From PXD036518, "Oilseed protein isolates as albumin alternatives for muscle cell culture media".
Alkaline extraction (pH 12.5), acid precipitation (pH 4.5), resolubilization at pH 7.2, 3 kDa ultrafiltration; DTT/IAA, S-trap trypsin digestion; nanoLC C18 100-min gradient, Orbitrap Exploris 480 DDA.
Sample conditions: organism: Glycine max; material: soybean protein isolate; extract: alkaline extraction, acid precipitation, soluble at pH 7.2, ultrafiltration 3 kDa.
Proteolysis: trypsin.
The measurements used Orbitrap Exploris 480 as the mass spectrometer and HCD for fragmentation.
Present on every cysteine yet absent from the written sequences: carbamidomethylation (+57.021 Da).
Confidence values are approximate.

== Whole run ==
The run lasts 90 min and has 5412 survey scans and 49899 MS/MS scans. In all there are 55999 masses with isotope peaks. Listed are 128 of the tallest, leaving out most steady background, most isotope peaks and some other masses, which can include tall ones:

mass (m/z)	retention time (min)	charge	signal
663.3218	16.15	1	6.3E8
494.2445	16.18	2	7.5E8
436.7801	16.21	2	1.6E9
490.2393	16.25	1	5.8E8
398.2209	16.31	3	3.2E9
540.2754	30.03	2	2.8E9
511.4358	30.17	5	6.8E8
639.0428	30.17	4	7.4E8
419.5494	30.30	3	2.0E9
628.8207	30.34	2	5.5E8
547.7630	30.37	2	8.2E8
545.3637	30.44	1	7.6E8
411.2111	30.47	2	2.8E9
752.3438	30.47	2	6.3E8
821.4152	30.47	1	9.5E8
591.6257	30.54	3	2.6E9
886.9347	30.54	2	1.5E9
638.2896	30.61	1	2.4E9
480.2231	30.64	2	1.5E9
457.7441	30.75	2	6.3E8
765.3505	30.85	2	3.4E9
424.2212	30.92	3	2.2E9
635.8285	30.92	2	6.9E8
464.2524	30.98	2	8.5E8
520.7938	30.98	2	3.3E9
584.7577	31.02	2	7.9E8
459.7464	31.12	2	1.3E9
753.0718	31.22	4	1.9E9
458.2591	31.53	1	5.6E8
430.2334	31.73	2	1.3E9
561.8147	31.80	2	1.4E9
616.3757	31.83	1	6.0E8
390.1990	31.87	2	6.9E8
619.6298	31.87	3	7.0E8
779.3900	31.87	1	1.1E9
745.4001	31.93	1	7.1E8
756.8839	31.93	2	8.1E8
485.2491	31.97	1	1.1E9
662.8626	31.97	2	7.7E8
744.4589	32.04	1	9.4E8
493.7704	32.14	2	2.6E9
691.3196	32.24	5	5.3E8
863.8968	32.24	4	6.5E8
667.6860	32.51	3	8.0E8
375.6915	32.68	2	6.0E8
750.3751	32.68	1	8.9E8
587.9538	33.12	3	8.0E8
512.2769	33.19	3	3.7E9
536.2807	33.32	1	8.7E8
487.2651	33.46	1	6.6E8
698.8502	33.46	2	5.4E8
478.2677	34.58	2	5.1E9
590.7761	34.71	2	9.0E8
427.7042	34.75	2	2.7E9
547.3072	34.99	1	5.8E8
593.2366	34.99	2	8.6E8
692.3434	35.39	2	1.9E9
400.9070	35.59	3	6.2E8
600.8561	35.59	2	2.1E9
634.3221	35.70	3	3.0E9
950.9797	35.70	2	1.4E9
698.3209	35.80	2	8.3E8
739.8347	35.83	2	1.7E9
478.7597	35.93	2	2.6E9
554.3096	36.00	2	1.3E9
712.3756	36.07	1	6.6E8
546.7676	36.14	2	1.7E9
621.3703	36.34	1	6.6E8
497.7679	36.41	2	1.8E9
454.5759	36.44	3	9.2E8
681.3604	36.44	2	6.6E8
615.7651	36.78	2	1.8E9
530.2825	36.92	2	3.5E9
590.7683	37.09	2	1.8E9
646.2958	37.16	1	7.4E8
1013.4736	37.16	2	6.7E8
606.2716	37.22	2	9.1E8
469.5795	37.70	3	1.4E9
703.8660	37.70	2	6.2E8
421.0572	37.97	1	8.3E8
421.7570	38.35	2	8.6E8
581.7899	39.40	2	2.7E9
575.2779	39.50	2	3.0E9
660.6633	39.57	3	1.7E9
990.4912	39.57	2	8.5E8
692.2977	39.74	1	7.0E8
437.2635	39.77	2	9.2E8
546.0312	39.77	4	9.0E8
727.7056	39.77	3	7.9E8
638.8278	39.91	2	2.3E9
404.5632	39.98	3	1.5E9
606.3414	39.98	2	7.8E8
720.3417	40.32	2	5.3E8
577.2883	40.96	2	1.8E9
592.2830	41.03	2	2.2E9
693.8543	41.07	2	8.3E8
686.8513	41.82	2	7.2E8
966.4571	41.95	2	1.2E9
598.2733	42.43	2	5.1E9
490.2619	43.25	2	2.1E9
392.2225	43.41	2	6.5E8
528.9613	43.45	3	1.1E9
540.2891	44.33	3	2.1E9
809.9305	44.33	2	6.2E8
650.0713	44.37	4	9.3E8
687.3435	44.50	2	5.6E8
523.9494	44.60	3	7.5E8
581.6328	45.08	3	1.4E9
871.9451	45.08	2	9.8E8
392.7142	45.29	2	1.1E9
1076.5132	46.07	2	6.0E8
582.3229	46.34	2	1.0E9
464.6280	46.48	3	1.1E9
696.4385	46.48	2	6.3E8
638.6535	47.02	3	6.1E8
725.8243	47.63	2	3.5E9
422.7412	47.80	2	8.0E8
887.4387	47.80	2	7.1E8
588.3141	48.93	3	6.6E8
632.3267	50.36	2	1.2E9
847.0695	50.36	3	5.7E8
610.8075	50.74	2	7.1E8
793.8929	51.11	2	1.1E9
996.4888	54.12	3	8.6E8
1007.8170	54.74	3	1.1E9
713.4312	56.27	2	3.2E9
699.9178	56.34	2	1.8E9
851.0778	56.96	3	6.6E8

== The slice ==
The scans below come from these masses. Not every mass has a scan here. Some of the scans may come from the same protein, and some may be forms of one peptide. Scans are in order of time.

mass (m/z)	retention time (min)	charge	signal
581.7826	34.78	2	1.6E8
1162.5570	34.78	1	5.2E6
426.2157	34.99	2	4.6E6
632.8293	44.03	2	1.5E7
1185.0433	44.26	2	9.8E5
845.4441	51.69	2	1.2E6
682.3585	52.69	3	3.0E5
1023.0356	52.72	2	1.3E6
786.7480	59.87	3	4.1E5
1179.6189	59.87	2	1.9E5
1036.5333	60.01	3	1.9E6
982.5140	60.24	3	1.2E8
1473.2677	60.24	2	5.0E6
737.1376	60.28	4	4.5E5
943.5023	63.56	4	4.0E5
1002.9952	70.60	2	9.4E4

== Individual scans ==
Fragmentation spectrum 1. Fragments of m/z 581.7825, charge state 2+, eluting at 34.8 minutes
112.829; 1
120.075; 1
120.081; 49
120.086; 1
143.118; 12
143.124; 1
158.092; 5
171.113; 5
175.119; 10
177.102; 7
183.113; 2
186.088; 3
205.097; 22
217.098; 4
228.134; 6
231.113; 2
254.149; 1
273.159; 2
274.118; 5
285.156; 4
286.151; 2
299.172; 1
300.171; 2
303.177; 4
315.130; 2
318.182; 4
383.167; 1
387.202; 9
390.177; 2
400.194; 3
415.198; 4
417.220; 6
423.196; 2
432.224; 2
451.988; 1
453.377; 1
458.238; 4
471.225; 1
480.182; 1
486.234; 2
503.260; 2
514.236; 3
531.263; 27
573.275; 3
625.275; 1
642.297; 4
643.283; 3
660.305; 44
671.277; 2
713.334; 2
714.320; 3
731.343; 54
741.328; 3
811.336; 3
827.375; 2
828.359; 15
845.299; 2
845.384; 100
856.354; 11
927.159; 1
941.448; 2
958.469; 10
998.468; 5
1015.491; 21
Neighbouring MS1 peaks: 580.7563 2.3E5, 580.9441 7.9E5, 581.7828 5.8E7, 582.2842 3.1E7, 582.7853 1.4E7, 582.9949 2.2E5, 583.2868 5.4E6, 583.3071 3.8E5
Possible peptides: {"FGINAENNQR": "firm, 99%"}
Source protein: Beta-conglycinin alpha' subunit (CG-1, P11827) (or a close relative)
Peak labels:
- F immonium, 120.081
- internal-GI-CO, 143.118
- y1-NH3, 158.092
- internal-GI, 171.113
- y1, 175.119
- a2, 177.102
- internal-NA, 186.088
- b2, 205.097
- internal-IN, 228.134
- internal-GIN, 285.156
- y2-NH3, 286.151
- internal-INA, 299.172
- b3-H2O, 300.171
- y2, 303.177
- internal-NAE, 315.130
- b3, 318.182
- y3-NH3, 400.194
- b4-NH3, 415.198
- y3, 417.220
- y7²⁺, 423.196
- b4, 432.224
- y8-NH3²⁺, 471.225
- b5-NH3, 486.234
- b5, 503.260
- y4-NH3, 514.236
- y4, 531.263
- precursor-NH3²⁺, 573.275
- y5-H2O, 642.297
- y5-NH3, 643.283
- y5, 660.305
- y6-H2O, 713.334
- y6-NH3, 714.320
- y6, 731.343
- y7-H2O, 827.375
- y7-NH3, 828.359
- y7, 845.384
- y8-NH3, 941.448
- y8, 958.469
- y9-NH3, 998.468
- y9, 1015.491

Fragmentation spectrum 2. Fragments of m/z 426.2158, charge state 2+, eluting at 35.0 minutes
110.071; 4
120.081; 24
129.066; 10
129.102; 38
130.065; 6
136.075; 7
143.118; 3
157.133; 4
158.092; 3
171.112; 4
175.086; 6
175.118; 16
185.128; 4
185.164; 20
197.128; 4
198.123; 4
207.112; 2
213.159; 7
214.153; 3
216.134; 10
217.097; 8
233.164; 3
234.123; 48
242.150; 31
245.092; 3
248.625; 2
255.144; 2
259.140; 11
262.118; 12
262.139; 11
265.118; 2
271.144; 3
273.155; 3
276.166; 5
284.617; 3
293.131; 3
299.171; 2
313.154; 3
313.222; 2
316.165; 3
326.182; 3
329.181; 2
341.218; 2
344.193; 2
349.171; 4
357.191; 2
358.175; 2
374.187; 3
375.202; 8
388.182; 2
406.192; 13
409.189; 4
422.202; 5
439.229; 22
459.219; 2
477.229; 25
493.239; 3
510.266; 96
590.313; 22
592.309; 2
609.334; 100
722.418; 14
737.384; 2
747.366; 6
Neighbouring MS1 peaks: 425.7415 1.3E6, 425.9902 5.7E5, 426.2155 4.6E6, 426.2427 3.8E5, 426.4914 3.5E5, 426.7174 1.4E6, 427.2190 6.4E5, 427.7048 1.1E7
Possible peptides: {"NFLAGSKD": "firm, 99%"}
Source protein: Beta-conglycinin alpha' subunit (CG-1, P11827)
Peak labels:
- F immonium, 120.081
- a2, 234.123
- internal-LAG, 242.150
- b2-NH3, 245.092
- internal-GSK-H2O, 255.144
- b2, 262.118
- y2, 262.139
- internal-GSK, 273.155
- internal-LAGS, 329.181
- internal-AGSK, 344.193
- y3, 349.171
- b3-H2O, 357.191
- b3-NH3, 358.175
- b3, 375.202
- y4-H2O, 388.182
- y4, 406.192
- y5-H2O, 459.219
- y5, 477.229
- y6, 590.313
- y7, 737.384

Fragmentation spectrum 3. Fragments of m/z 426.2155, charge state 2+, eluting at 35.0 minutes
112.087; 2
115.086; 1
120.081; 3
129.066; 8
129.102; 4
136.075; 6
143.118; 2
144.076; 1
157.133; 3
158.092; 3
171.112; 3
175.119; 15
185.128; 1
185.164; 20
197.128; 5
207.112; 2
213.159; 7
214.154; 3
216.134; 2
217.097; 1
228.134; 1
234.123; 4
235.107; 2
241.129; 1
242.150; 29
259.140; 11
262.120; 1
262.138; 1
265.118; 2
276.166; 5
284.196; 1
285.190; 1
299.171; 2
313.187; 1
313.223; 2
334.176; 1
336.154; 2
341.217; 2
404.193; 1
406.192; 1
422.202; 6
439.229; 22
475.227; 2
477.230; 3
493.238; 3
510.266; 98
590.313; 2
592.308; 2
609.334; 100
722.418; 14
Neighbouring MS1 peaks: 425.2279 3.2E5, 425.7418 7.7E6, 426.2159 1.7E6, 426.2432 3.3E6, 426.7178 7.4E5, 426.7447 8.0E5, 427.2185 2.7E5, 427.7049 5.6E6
The same precursor as scan 2 and at about the same time. Recurring here: scan 2's b2, y2, y4, y5 and y6.
Possible peptides: {"NFLAGSKD": "fair, 65%"}
Source protein: Beta-conglycinin alpha' subunit (CG-1, P11827), if the peptide is right
Peak labels:
- F immonium, 120.081
- a2, 234.123
- b2, 262.120
- y2, 262.138
- y4, 406.192
- y5, 477.230
- y6, 590.313

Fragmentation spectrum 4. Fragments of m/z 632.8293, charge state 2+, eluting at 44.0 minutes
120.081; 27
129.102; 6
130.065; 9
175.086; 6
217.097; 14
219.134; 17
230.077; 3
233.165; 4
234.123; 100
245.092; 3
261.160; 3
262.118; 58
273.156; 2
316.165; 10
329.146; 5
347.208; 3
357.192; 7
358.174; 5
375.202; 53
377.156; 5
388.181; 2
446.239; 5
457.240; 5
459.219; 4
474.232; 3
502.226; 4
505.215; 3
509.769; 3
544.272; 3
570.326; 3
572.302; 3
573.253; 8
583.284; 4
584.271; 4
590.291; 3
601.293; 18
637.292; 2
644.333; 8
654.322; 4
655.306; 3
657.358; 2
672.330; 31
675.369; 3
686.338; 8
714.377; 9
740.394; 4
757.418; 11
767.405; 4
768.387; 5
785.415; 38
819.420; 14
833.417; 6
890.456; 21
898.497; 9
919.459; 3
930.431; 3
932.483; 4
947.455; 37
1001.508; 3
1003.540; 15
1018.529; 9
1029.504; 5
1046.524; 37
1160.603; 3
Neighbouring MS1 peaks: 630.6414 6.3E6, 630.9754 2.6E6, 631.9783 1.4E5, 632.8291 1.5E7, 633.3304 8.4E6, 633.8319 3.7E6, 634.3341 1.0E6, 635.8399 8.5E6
Relative to scan 2, this peptide measures about 413.23 Da heavier. Recurring here: scan 2's b2 and b3. Moved by the same mass: that scan's y2 to 675.369 (y6 here), y4 to 819.420 (y8 here), y5 to 890.456 (y9 here), y6 to 1003.540 (y10 here).
Possible peptides: {"NFLAGSKDNVIS": "firm, 99%"}
Source protein: Beta-conglycinin alpha' subunit (CG-1, P11827)
Peak labels:
- F immonium, 120.081
- y2, 219.134
- internal-DN, 230.077
- internal-FL-CO, 233.165
- a2, 234.123
- b2-NH3, 245.092
- internal-FL, 261.160
- b2, 262.118
- internal-GSK, 273.156
- internal-DNV, 329.146
- a3, 347.208
- b3-H2O, 357.192
- b3-NH3, 358.174
- b3, 375.202
- internal-GSKD, 388.181
- b4, 446.239
- internal-KDNV, 457.240
- b9²⁺, 474.232
- b6, 590.291
- y6-H2O, 657.358
- y6, 675.369
- y8, 819.420
- b8, 833.417
- y9, 890.456
- a9, 919.459
- b9-NH3, 930.431
- b9, 947.455
- y10, 1003.540
- a10, 1018.529
- b10-NH3, 1029.504
- b10, 1046.524

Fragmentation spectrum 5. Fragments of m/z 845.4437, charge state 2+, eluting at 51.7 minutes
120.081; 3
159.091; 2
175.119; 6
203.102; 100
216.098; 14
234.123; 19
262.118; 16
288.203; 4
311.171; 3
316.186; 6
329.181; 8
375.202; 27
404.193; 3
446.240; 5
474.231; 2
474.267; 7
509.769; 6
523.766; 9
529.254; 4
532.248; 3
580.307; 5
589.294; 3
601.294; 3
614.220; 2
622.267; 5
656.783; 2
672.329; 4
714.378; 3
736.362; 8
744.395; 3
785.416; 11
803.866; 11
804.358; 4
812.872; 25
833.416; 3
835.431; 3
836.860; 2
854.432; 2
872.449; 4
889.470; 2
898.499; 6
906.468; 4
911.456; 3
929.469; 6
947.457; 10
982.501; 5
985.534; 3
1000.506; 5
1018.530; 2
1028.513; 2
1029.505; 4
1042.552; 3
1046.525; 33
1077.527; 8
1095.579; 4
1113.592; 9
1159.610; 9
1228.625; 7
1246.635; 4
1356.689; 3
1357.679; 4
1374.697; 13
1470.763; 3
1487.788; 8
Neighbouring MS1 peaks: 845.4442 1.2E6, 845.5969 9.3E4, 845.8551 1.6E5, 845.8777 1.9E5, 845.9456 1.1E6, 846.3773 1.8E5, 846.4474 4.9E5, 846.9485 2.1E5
Relative to scan 4, the neutral mass is about 425.23 Da heavier. Recurring here: that scan's b2, b3, b4, b8, b9, b9²⁺ and b10.
Possible peptides: {"NFLAGSKDNVISQIPS": "firm, 99%"}
Source protein: Beta-conglycinin alpha' subunit (CG-1, P11827)
Peak labels:
- F immonium, 120.081
- y2, 203.102
- internal-SQ, 216.098
- a2, 234.123
- b2, 262.118
- internal-ISQ-H2O, 311.171
- y3, 316.186
- internal-ISQ, 329.181
- b3, 375.202
- b4, 446.240
- b9²⁺, 474.231
- b10²⁺, 523.766
- b11²⁺, 580.307
- b14²⁺, 744.395
- b8, 833.416
- b9, 947.457
- a10, 1018.530
- b10-H2O, 1028.513
- b10-NH3, 1029.505
- b10, 1046.525
- b11, 1159.610
- b12-H2O, 1228.625
- b12, 1246.635
- b13-H2O, 1356.689
- b13-NH3, 1357.679
- b13, 1374.697
- b14-NH3, 1470.763
- b14, 1487.788

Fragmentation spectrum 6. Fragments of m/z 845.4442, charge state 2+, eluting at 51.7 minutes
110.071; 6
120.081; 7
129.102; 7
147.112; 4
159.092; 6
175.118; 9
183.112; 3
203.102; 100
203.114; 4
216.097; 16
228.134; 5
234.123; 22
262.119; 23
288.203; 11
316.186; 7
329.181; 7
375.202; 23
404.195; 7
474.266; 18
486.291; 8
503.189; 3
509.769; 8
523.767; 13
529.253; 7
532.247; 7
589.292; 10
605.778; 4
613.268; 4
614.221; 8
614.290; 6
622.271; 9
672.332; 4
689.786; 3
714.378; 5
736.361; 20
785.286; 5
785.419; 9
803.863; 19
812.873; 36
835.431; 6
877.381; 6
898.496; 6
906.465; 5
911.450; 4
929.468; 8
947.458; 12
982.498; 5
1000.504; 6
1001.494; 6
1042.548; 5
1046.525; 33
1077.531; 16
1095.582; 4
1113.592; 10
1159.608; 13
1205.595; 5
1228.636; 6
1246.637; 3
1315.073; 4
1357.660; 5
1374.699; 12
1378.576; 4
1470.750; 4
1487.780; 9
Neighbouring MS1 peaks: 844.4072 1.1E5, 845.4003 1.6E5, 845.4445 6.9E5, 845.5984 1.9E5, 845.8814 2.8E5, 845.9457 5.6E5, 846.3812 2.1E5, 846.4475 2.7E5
Same precursor as scan 5 and at about the same time. Recurring here: scan 5's b10, b10²⁺, b11, b12, b13, b14, y2 and y3.
Possible peptides: {"NFLAGSKDNVISQIPS": "firm, 99%"}
Source protein: Beta-conglycinin alpha' subunit (CG-1, P11827)
Peak labels:
- F immonium, 120.081
- y2, 203.102
- internal-SQ, 216.097
- a2, 234.123
- b2, 262.119
- y3, 316.186
- internal-ISQ, 329.181
- b3, 375.202
- b10²⁺, 523.767
- b9, 947.458
- b10, 1046.525
- b11, 1159.608
- b12-H2O, 1228.636
- b12, 1246.637
- b13-NH3, 1357.660
- b13, 1374.699
- b14-NH3, 1470.750
- b14, 1487.780

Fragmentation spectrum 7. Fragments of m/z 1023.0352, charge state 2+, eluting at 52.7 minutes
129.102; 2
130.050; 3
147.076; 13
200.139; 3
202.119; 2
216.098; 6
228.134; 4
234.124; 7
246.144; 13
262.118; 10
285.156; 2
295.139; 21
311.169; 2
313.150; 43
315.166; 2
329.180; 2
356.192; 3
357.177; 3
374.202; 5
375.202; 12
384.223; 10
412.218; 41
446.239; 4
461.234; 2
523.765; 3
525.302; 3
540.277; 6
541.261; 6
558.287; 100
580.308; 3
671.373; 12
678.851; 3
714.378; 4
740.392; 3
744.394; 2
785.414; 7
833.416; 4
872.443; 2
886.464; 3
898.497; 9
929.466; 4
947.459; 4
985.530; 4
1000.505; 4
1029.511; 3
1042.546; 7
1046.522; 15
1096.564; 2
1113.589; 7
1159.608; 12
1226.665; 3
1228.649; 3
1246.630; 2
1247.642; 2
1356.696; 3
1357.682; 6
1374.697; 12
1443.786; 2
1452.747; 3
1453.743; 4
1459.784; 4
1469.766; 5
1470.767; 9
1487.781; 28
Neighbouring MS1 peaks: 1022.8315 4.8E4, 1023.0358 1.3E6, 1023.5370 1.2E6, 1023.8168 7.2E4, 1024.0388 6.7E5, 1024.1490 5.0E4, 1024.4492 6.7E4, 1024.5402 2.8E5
Relative to scan 6, this peptide measures about 355.18 Da heavier. Shared peaks include that scan's b3, b9, b10, b10²⁺, b11, b12, b13 and b14. Shifted by that mass: that scan's y2 to 558.287 (y5 here), y3 to 671.373 (y6 here).
Possible peptides: {"NFLAGSKDNVISQIPSQVQ": "firm, 99%"}
Source protein: Beta-conglycinin alpha' subunit (CG-1, P11827)
Peak labels:
- y1-NH3, 130.050
- y1, 147.076
- internal-SQ, 216.098
- y2-H2O, 228.134
- a2, 234.124
- y2, 246.144
- b2, 262.118
- internal-PSQ-H2O, 295.139
- internal-ISQ-H2O, 311.169
- internal-PSQ, 313.150
- internal-SQV, 315.166
- internal-ISQ, 329.180
- y3-H2O, 356.192
- y3-NH3, 357.177
- y3, 374.202
- b3, 375.202
- internal-PSQV, 412.218
- b4, 446.239
- y4, 461.234
- b10²⁺, 523.765
- y5-H2O, 540.277
- y5-NH3, 541.261
- y5, 558.287
- b11²⁺, 580.308
- y6, 671.373
- b13-H2O²⁺, 678.851
- b14²⁺, 744.394
- b8, 833.416
- y8, 886.464
- b9, 947.459
- b10, 1046.522
- b11, 1159.608
- b12, 1246.630
- b12+i, 1247.642
- b13-H2O, 1356.696
- b13-NH3, 1357.682
- b13, 1374.697
- a14, 1459.784
- b14-H2O, 1469.766
- b14-NH3, 1470.767
- b14, 1487.781

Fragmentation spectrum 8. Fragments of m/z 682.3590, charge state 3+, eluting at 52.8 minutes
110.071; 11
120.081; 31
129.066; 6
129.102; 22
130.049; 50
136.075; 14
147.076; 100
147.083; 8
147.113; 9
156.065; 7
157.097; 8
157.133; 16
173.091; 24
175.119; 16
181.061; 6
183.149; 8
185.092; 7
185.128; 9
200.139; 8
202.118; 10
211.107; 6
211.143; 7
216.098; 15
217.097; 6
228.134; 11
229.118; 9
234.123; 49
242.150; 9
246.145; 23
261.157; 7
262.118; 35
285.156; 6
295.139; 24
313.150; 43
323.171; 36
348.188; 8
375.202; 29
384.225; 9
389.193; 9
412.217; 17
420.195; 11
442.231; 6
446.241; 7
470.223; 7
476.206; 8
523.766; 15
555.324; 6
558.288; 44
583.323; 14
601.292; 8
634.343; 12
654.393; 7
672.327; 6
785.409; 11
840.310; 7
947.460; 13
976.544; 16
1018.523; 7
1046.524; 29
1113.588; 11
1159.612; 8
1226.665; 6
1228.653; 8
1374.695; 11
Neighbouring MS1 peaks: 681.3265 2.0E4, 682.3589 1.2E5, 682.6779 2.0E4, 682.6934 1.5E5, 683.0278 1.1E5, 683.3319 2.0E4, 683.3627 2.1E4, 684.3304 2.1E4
The same neutral mass as scan 7, in a different charge state and at about the same time. Recurring here: that scan's b9, b10, b10²⁺, b11, b13, y1, y2 and y5.
Possible peptides: {"NFLAGSKDNVISQIPSQVQ": "firm, 99%"}
Source protein: Beta-conglycinin alpha' subunit (CG-1, P11827)
Peak labels:
- F immonium, 120.081
- y1-H2O, 129.066
- y1-NH3, 130.049
- y1, 147.076
- internal-PS-CO, 157.097
- internal-LA-CO, 157.133
- internal-IP-CO, 183.149
- internal-PS, 185.092
- internal-LA, 185.128
- internal-IP, 211.143
- internal-SQ, 216.098
- y2-H2O, 228.134
- y2-NH3, 229.118
- a2, 234.123
- internal-QI, 242.150
- y2, 246.145
- b2, 262.118
- internal-PSQ-H2O, 295.139
- internal-PSQ, 313.150
- b3, 375.202
- internal-PSQV, 412.217
- internal-DNVI, 442.231
- b4, 446.241
- b10²⁺, 523.766
- y5, 558.288
- b9, 947.460
- b10, 1046.524
- b11, 1159.612
- b13, 1374.695

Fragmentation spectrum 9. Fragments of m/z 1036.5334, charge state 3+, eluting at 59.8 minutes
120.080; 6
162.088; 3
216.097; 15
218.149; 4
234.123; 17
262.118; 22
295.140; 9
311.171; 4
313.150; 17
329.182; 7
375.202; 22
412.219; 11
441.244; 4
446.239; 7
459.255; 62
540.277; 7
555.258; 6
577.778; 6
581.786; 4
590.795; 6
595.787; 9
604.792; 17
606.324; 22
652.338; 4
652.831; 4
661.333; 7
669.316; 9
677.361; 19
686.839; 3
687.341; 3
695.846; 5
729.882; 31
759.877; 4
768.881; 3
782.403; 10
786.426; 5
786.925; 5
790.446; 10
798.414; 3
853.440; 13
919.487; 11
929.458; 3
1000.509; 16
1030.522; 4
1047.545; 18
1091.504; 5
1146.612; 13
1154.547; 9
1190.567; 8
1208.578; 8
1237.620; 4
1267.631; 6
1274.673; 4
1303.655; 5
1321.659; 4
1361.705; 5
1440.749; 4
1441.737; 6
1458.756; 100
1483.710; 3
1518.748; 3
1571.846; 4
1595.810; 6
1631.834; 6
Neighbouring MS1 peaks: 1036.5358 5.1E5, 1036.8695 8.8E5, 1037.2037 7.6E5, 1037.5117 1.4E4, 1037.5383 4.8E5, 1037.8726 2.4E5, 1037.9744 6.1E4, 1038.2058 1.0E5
Against scan 7, this peptide measures about 1062.52 Da heavier. The peaks in common include that scan's b2, b3 and b4.
Possible peptides: {"NFLAGSK(+162.05)DNVISQIPSQVQELAFPGSAK": "good, 85%"}
Source protein: Beta-conglycinin alpha' subunit (CG-1, P11827)
Peak labels:
- F immonium, 120.080
- internal-SQ, 216.097
- y2, 218.149
- a2, 234.123
- b2, 262.118
- internal-PSQ-H2O, 295.140
- internal-ISQ-H2O, 311.171
- internal-PSQ, 313.150
- internal-ISQ, 329.182
- b3, 375.202
- internal-PSQV, 412.219
- y5-H2O, 441.244
- b4, 446.239
- y5, 459.255
- internal-PSQVQ, 540.277
- b9²⁺, 555.258
- b10-H2O²⁺, 595.787
- b10²⁺, 604.792
- y6, 606.324
- b11²⁺, 661.333
- internal-PSQVQE, 669.316
- y7, 677.361
- b12-H2O²⁺, 695.846
- y14²⁺, 729.882
- b13-H2O²⁺, 759.877
- b13²⁺, 768.881
- y15²⁺, 786.426
- y15²⁺+i, 786.925
- y8, 790.446
- y9, 919.487
- precursor-H2O³⁺, 1030.522
- y10, 1047.545
- b9-H2O, 1091.504
- y11, 1146.612
- b10-H2O, 1190.567
- b10, 1208.578
- y12, 1274.673
- b11-H2O, 1303.655
- b11, 1321.659
- y13, 1361.705
- y14-H2O, 1440.749
- y14-NH3, 1441.737
- y14, 1458.756
- b13-H2O, 1518.748
- y15, 1571.846
- b14-H2O, 1631.834

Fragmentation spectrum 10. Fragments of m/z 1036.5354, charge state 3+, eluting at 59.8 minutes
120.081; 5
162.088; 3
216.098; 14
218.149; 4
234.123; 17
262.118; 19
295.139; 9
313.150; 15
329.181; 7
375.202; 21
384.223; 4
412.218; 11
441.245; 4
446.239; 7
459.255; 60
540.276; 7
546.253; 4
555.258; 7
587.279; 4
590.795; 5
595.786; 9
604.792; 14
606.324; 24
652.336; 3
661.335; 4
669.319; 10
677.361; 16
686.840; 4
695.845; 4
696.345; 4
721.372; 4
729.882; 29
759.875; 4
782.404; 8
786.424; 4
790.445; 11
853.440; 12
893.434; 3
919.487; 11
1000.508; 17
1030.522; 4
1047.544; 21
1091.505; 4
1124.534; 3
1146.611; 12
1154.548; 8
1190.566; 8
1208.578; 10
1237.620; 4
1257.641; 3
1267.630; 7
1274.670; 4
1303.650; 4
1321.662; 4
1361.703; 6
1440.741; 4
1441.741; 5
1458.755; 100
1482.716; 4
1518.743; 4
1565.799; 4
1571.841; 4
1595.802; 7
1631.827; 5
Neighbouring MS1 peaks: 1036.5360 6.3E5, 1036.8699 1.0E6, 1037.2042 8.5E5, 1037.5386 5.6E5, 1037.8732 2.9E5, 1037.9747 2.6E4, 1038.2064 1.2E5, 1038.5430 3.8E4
The same precursor as scan 9 and at about the same time. Recurring here: scan 9's y10, y11, y12, y13, y14, y14²⁺, y15 and y15²⁺.
Possible peptides: {"NFLAGSK(+162.05)DNVISQIPSQVQELAFPGSAK": "good, 90%"}
Source protein: Beta-conglycinin alpha' subunit (CG-1, P11827)
Peak labels:
- F immonium, 120.081
- internal-SQ, 216.098
- y2, 218.149
- a2, 234.123
- b2, 262.118
- internal-PSQ-H2O, 295.139
- internal-PSQ, 313.150
- internal-ISQ, 329.181
- b3, 375.202
- internal-PSQV, 412.218
- y5-H2O, 441.245
- b4, 446.239
- y5, 459.255
- internal-PSQVQ, 540.276
- b9-H2O²⁺, 546.253
- b9²⁺, 555.258
- b10-H2O²⁺, 595.786
- b10²⁺, 604.792
- y6, 606.324
- b11-H2O²⁺, 652.336
- b11²⁺, 661.335
- internal-PSQVQE, 669.319
- y7, 677.361
- b12-H2O²⁺, 695.845
- b12-H2O²⁺+i, 696.345
- y14-NH3²⁺, 721.372
- y14²⁺, 729.882
- b13-H2O²⁺, 759.875
- y15²⁺, 786.424
- y8, 790.445
- y9, 919.487
- precursor-H2O³⁺, 1030.522
- y10, 1047.544
- b9-H2O, 1091.505
- y11, 1146.611
- b10-H2O, 1190.566
- b10, 1208.578
- y12-NH3, 1257.641
- y12, 1274.670
- b11-H2O, 1303.650
- b11, 1321.662
- y13, 1361.703
- y14-H2O, 1440.741
- y14-NH3, 1441.741
- y14, 1458.755
- b13-H2O, 1518.743
- y15, 1571.841
- b14-H2O, 1631.827

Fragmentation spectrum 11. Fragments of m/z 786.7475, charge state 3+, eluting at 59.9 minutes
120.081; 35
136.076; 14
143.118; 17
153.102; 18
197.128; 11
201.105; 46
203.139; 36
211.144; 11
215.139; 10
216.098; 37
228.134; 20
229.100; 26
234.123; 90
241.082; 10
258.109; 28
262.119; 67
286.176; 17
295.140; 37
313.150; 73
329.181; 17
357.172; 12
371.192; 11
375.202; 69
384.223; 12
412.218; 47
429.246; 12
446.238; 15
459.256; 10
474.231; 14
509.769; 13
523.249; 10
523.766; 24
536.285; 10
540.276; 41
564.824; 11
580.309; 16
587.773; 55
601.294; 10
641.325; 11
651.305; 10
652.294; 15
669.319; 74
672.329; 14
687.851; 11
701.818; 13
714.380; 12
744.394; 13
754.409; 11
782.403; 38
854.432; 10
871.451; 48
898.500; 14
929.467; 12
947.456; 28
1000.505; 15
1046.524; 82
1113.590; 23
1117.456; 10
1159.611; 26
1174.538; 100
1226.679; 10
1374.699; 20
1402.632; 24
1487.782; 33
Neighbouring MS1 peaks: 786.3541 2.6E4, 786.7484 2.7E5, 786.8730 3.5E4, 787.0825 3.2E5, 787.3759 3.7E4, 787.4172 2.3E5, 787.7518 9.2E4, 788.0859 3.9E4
Compared with scan 7, this peptide measures about 313.16 Da heavier. Recurring here: scan 7's b9, b10, b10²⁺, b11, b11²⁺, b13, b14 and b14²⁺. Shifted by that mass: scan 7's y5 to 871.451 (y8 here).
Possible peptides: {"NFLAGSKDNVISQIPSQVQELA": "good, 90%"}
Source protein: Beta-conglycinin alpha' subunit (CG-1, P11827)
Peak labels:
- F immonium, 120.081
- y2, 203.139
- internal-AGS, 216.098
- a2, 234.123
- b2, 262.119
- internal-PSQ-H2O, 295.140
- internal-PSQ, 313.150
- internal-ISQ, 329.181
- internal-QEL, 371.192
- b3, 375.202
- internal-PSQV, 412.218
- b4, 446.238
- b9²⁺, 474.231
- b10²⁺, 523.766
- internal-PSQVQ, 540.276
- b11²⁺, 580.309
- internal-PSQVQE, 669.319
- b13²⁺, 687.851
- b14²⁺, 744.394
- y8-NH3, 854.432
- y8, 871.451
- b9, 947.456
- b10, 1046.524
- y21-H2O²⁺, 1113.590
- b11, 1159.611
- b13, 1374.699
- b14, 1487.782

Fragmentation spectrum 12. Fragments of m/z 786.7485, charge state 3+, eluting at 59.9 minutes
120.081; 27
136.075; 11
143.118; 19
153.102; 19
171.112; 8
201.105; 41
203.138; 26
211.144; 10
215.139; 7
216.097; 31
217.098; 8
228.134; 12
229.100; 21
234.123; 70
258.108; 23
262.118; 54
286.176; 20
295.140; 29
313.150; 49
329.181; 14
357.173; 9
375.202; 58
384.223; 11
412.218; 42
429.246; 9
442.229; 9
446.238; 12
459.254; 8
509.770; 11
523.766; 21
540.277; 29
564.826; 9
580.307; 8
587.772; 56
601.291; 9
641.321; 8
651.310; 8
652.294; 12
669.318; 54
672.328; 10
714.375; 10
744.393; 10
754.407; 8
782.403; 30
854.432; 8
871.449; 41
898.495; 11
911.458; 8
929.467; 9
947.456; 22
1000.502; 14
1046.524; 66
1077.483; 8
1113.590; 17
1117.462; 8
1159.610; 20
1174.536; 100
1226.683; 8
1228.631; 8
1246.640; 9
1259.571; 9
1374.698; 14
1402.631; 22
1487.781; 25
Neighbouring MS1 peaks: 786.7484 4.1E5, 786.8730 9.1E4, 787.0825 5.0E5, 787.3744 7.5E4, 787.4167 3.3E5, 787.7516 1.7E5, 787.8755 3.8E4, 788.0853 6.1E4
Same precursor as scan 11 and at about the same time. The peaks in common include scan 11's b10²⁺, b11, b11²⁺, b13, b14, b14²⁺, y2 and y8.
Possible peptides: {"NFLAGSKDNVISQIPSQVQELA": "good, 90%"}
Source protein: Beta-conglycinin alpha' subunit (CG-1, P11827)
Peak labels:
- F immonium, 120.081
- y2, 203.138
- internal-AGS, 216.097
- a2, 234.123
- b2, 262.118
- internal-PSQ-H2O, 295.140
- internal-PSQ, 313.150
- internal-ISQ, 329.181
- b3, 375.202
- internal-PSQV, 412.218
- y4-H2O, 442.229
- b4, 446.238
- b10²⁺, 523.766
- internal-PSQVQ, 540.277
- b11²⁺, 580.307
- internal-PSQVQE, 669.318
- b14²⁺, 744.393
- y8, 871.449
- b9, 947.456
- b10, 1046.524
- y21-H2O²⁺, 1113.590
- b11, 1159.610
- b12-H2O, 1228.631
- b12, 1246.640
- b13, 1374.698
- b14, 1487.781

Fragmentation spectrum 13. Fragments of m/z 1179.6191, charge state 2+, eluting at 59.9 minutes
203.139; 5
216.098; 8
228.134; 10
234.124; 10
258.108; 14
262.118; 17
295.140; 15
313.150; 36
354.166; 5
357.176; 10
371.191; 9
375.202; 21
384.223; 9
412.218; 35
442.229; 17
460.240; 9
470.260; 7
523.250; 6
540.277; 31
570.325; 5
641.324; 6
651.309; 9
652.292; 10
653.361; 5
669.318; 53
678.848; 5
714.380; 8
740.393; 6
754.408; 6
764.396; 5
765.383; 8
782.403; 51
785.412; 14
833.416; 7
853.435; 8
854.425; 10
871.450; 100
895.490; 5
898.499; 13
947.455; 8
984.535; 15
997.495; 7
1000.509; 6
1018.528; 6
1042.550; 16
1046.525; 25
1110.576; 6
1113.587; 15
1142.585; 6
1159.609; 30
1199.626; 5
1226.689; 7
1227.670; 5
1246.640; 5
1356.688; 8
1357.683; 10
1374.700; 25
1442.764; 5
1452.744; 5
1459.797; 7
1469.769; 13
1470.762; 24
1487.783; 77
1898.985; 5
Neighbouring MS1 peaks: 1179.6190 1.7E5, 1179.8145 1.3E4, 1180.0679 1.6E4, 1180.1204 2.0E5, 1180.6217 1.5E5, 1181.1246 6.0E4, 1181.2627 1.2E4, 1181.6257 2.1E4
Same neutral mass as scan 12, in a different charge state and at about the same time. The peaks in common include that scan's b9, b10, b11, b12, b13, b14, y2 and y8.
Possible peptides: {"NFLAGSKDNVISQIPSQVQELA": "firm, 99%"}
Source protein: Beta-conglycinin alpha' subunit (CG-1, P11827)
Peak labels:
- y2, 203.139
- internal-SQ, 216.098
- internal-QV, 228.134
- a2, 234.124
- internal-QE, 258.108
- b2, 262.118
- internal-PSQ-H2O, 295.140
- internal-PSQ, 313.150
- internal-VQE, 357.176
- internal-QEL, 371.191
- b3, 375.202
- internal-PSQV, 412.218
- y4-H2O, 442.229
- y4, 460.240
- internal-VQEL, 470.260
- internal-PSQVQ, 540.277
- internal-PSQVQE, 669.318
- b13-H2O²⁺, 678.848
- b8, 833.416
- y8-H2O, 853.435
- y8-NH3, 854.425
- y8, 871.450
- b9, 947.455
- y9, 984.535
- a10, 1018.528
- b10, 1046.525
- y21-H2O²⁺, 1113.587
- b11-NH3, 1142.585
- b11, 1159.609
- y11, 1199.626
- b12, 1246.640
- b13-H2O, 1356.688
- b13-NH3, 1357.683
- b13, 1374.700
- a14, 1459.797
- b14-H2O, 1469.769
- b14-NH3, 1470.762
- b14, 1487.783
- b18, 1898.985

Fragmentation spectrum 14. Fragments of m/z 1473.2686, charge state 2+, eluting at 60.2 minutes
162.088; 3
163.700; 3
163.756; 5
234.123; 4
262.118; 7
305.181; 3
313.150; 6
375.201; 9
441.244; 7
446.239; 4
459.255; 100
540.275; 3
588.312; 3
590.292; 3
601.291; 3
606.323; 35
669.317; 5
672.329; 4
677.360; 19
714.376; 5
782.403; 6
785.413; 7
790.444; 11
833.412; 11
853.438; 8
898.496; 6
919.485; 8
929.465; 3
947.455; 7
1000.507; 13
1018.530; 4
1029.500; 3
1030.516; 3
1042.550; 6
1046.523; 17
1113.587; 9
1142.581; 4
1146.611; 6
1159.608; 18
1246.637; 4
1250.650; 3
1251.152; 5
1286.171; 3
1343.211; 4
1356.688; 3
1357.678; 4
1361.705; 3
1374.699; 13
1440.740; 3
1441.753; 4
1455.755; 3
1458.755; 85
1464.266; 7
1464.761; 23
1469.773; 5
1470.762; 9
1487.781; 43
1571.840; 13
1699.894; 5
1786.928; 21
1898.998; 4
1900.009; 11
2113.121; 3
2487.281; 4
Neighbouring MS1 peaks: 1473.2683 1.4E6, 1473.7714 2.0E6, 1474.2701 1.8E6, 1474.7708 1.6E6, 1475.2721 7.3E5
Compared with scan 9, this peptide measures about 162.06 Da lighter. Shared peaks include that scan's y6, y7, y8, y9, y11, y13, y14 and y15. Moved by the same mass: that scan's b10 to 1046.523, b11 to 1159.608.
Possible peptides: {"NFLAGSKDNVISQIPSQVQELAFPGSAK": "firm, 99%"}
Source protein: Beta-conglycinin alpha' subunit (CG-1, P11827)
Peak labels:
- a2, 234.123
- b2, 262.118
- y3, 305.181
- internal-PSQ, 313.150
- b3, 375.201
- y5-H2O, 441.244
- b4, 446.239
- y5, 459.255
- internal-PSQVQ, 540.275
- y6-H2O, 588.312
- b6, 590.292
- y6, 606.323
- internal-PSQVQE, 669.317
- y7, 677.360
- y8, 790.444
- b8, 833.412
- y9, 919.485
- b9, 947.455
- a10, 1018.530
- b10-NH3, 1029.500
- y10-NH3, 1030.516
- b10, 1046.523
- b11-NH3, 1142.581
- y11, 1146.611
- b11, 1159.608
- b12, 1246.637
- y24²⁺, 1250.650
- y24²⁺+i, 1251.152
- y25²⁺, 1286.171
- b13-H2O, 1356.688
- b13-NH3, 1357.678
- y13, 1361.705
- b13, 1374.699
- y14-H2O, 1440.740
- y14-H2O+i, 1441.753
- y14, 1458.755
- precursor-H2O²⁺, 1464.266
- precursor-NH3²⁺, 1464.761
- b14-H2O, 1469.773
- b14-NH3, 1470.762
- b14, 1487.781
- y15, 1571.840
- y16, 1699.894
- y17, 1786.928
- b18, 1898.998
- y18, 1900.009
- y20, 2113.121
- b23, 2487.281

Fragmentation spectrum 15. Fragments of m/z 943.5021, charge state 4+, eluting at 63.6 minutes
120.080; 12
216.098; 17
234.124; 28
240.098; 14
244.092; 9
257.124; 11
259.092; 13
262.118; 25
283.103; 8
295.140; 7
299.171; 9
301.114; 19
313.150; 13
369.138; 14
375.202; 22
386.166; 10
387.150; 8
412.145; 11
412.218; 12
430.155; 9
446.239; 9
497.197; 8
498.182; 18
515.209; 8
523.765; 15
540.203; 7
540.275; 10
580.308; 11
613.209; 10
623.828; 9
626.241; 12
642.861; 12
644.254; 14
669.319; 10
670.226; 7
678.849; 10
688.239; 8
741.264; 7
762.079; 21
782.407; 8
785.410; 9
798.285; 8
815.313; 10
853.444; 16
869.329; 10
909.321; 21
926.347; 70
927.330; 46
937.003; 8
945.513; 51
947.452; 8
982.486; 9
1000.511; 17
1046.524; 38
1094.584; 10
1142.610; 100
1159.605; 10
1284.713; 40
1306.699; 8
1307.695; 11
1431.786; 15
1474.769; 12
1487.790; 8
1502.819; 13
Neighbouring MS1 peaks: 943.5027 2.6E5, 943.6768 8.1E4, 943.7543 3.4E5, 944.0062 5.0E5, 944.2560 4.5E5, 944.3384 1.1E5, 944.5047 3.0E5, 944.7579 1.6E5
Relative to scan 14, the neutral mass is about 825.46 Da heavier. The peaks in common include that scan's b2, b3, b4, b9, b10, b11 and b14. Shifted by that mass: that scan's y5 to 1284.713 (y12 here), y6 to 1431.786 (y13 here), y7 to 1502.819 (y14 here).
Possible peptides: {"NFLAGSKDNVISQIPSQVQELAFPGSAKDIENLIK": "good, 90%"}
Source protein: Beta-conglycinin alpha' subunit (CG-1, P11827)
Peak labels:
- F immonium, 120.080
- internal-SQ, 216.098
- a2, 234.124
- internal-EN, 244.092
- b2, 262.118
- internal-PSQ-H2O, 295.140
- internal-PSQ, 313.150
- b3, 375.202
- internal-PSQV, 412.218
- b4, 446.239
- b10²⁺, 523.765
- internal-PSQVQ, 540.275
- b11²⁺, 580.308
- b12²⁺, 623.828
- y12²⁺, 642.861
- internal-PSQVQE, 669.319
- b13-H2O²⁺, 678.849
- y21³⁺, 762.079
- y17²⁺, 937.003
- b9, 947.452
- b10, 1046.524
- y21²⁺, 1142.610
- b11, 1159.605
- y12, 1284.713
- y24²⁺, 1306.699
- y13, 1431.786
- b14, 1487.790
- y14, 1502.819

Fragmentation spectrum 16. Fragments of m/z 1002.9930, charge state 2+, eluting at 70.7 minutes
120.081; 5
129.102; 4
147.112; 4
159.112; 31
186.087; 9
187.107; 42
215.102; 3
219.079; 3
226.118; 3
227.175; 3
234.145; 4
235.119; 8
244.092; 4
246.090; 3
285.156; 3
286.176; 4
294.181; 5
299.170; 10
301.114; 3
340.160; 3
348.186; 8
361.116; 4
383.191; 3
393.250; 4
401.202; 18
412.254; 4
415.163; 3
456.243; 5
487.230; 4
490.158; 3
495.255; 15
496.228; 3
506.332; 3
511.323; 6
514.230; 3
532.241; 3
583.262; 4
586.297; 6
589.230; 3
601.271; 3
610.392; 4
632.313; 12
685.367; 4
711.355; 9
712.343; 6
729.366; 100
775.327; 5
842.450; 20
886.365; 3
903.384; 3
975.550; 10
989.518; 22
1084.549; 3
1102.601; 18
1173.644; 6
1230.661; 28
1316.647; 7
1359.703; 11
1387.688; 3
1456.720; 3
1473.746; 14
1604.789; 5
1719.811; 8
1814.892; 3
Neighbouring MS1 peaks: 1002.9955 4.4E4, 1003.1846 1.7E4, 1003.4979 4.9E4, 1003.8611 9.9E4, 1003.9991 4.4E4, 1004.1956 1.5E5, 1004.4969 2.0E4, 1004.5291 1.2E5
Possible peptides: {"SVVDMNEGALFLPHFNSK": "firm, 99%"}
Source protein: Beta-conglycinin alpha' subunit (CG-1, P11827)
Peak labels:
- F immonium, 120.081
- y1-H2O, 129.102
- y1, 147.112
- a2, 159.112
- b2, 187.107
- internal-VD, 215.102
- y2, 234.145
- internal-PH, 235.119
- internal-NE, 244.092
- internal-MN, 246.090
- b3, 286.176
- internal-NEG, 301.114
- y3, 348.186
- internal-DMN, 361.116
- b4-H2O, 383.191
- b4, 401.202
- internal-DMNE, 490.158
- y4, 495.255
- internal-PHFN, 496.228
- b5-H2O, 514.230
- b5, 532.241
- internal-PHFNS, 583.262
- y5, 632.313
- y6-H2O, 711.355
- y6-NH3, 712.343
- y6, 729.366
- b7, 775.327
- y7, 842.450
- b9-NH3, 886.365
- b9, 903.384
- y8, 989.518
- y9, 1102.601
- y10, 1173.644
- y11, 1230.661
- y12, 1359.703
- y13-NH3, 1456.720
- y13, 1473.746
- y14, 1604.789
- y15, 1719.811

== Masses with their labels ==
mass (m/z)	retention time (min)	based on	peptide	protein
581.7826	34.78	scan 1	FGINAENNQR	CG-1 (or a close relative)
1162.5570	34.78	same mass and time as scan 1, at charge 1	FGINAENNQR	CG-1 (or a close relative)
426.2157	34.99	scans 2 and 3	NFLAGSKD	CG-1
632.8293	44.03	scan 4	NFLAGSKDNVIS	CG-1
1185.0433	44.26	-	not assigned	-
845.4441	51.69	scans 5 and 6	NFLAGSKDNVISQIPS	CG-1
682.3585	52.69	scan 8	NFLAGSKDNVISQIPSQVQ	CG-1
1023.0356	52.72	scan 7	NFLAGSKDNVISQIPSQVQ	CG-1
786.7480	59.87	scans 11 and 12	NFLAGSKDNVISQIPSQVQELA	CG-1
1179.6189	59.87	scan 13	NFLAGSKDNVISQIPSQVQELA	CG-1
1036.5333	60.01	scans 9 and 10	NFLAGSK(+162.05)DNVISQIPSQVQELAFPGSAK	CG-1
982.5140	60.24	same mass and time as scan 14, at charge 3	NFLAGSKDNVISQIPSQVQELAFPGSAK	CG-1
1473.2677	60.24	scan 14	NFLAGSKDNVISQIPSQVQELAFPGSAK	CG-1
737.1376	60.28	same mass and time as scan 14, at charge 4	NFLAGSKDNVISQIPSQVQELAFPGSAK	CG-1
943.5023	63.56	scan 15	NFLAGSKDNVISQIPSQVQELAFPGSAKDIENLIK	CG-1
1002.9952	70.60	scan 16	SVVDMNEGALFLPHFNSK	CG-1

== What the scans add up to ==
- Scans 1, 2, 4, 5, 6, 7, 8, 9, 10, 11, 12, 13, 14, 15 and 16: 9 peptides of Beta-conglycinin alpha' subunit (CG-1, P11827). These scans cover residues 457-474 and 543-587 of its 621 residues. 1 of the peptides could also come from a close relative. Scan 3 may belong here too.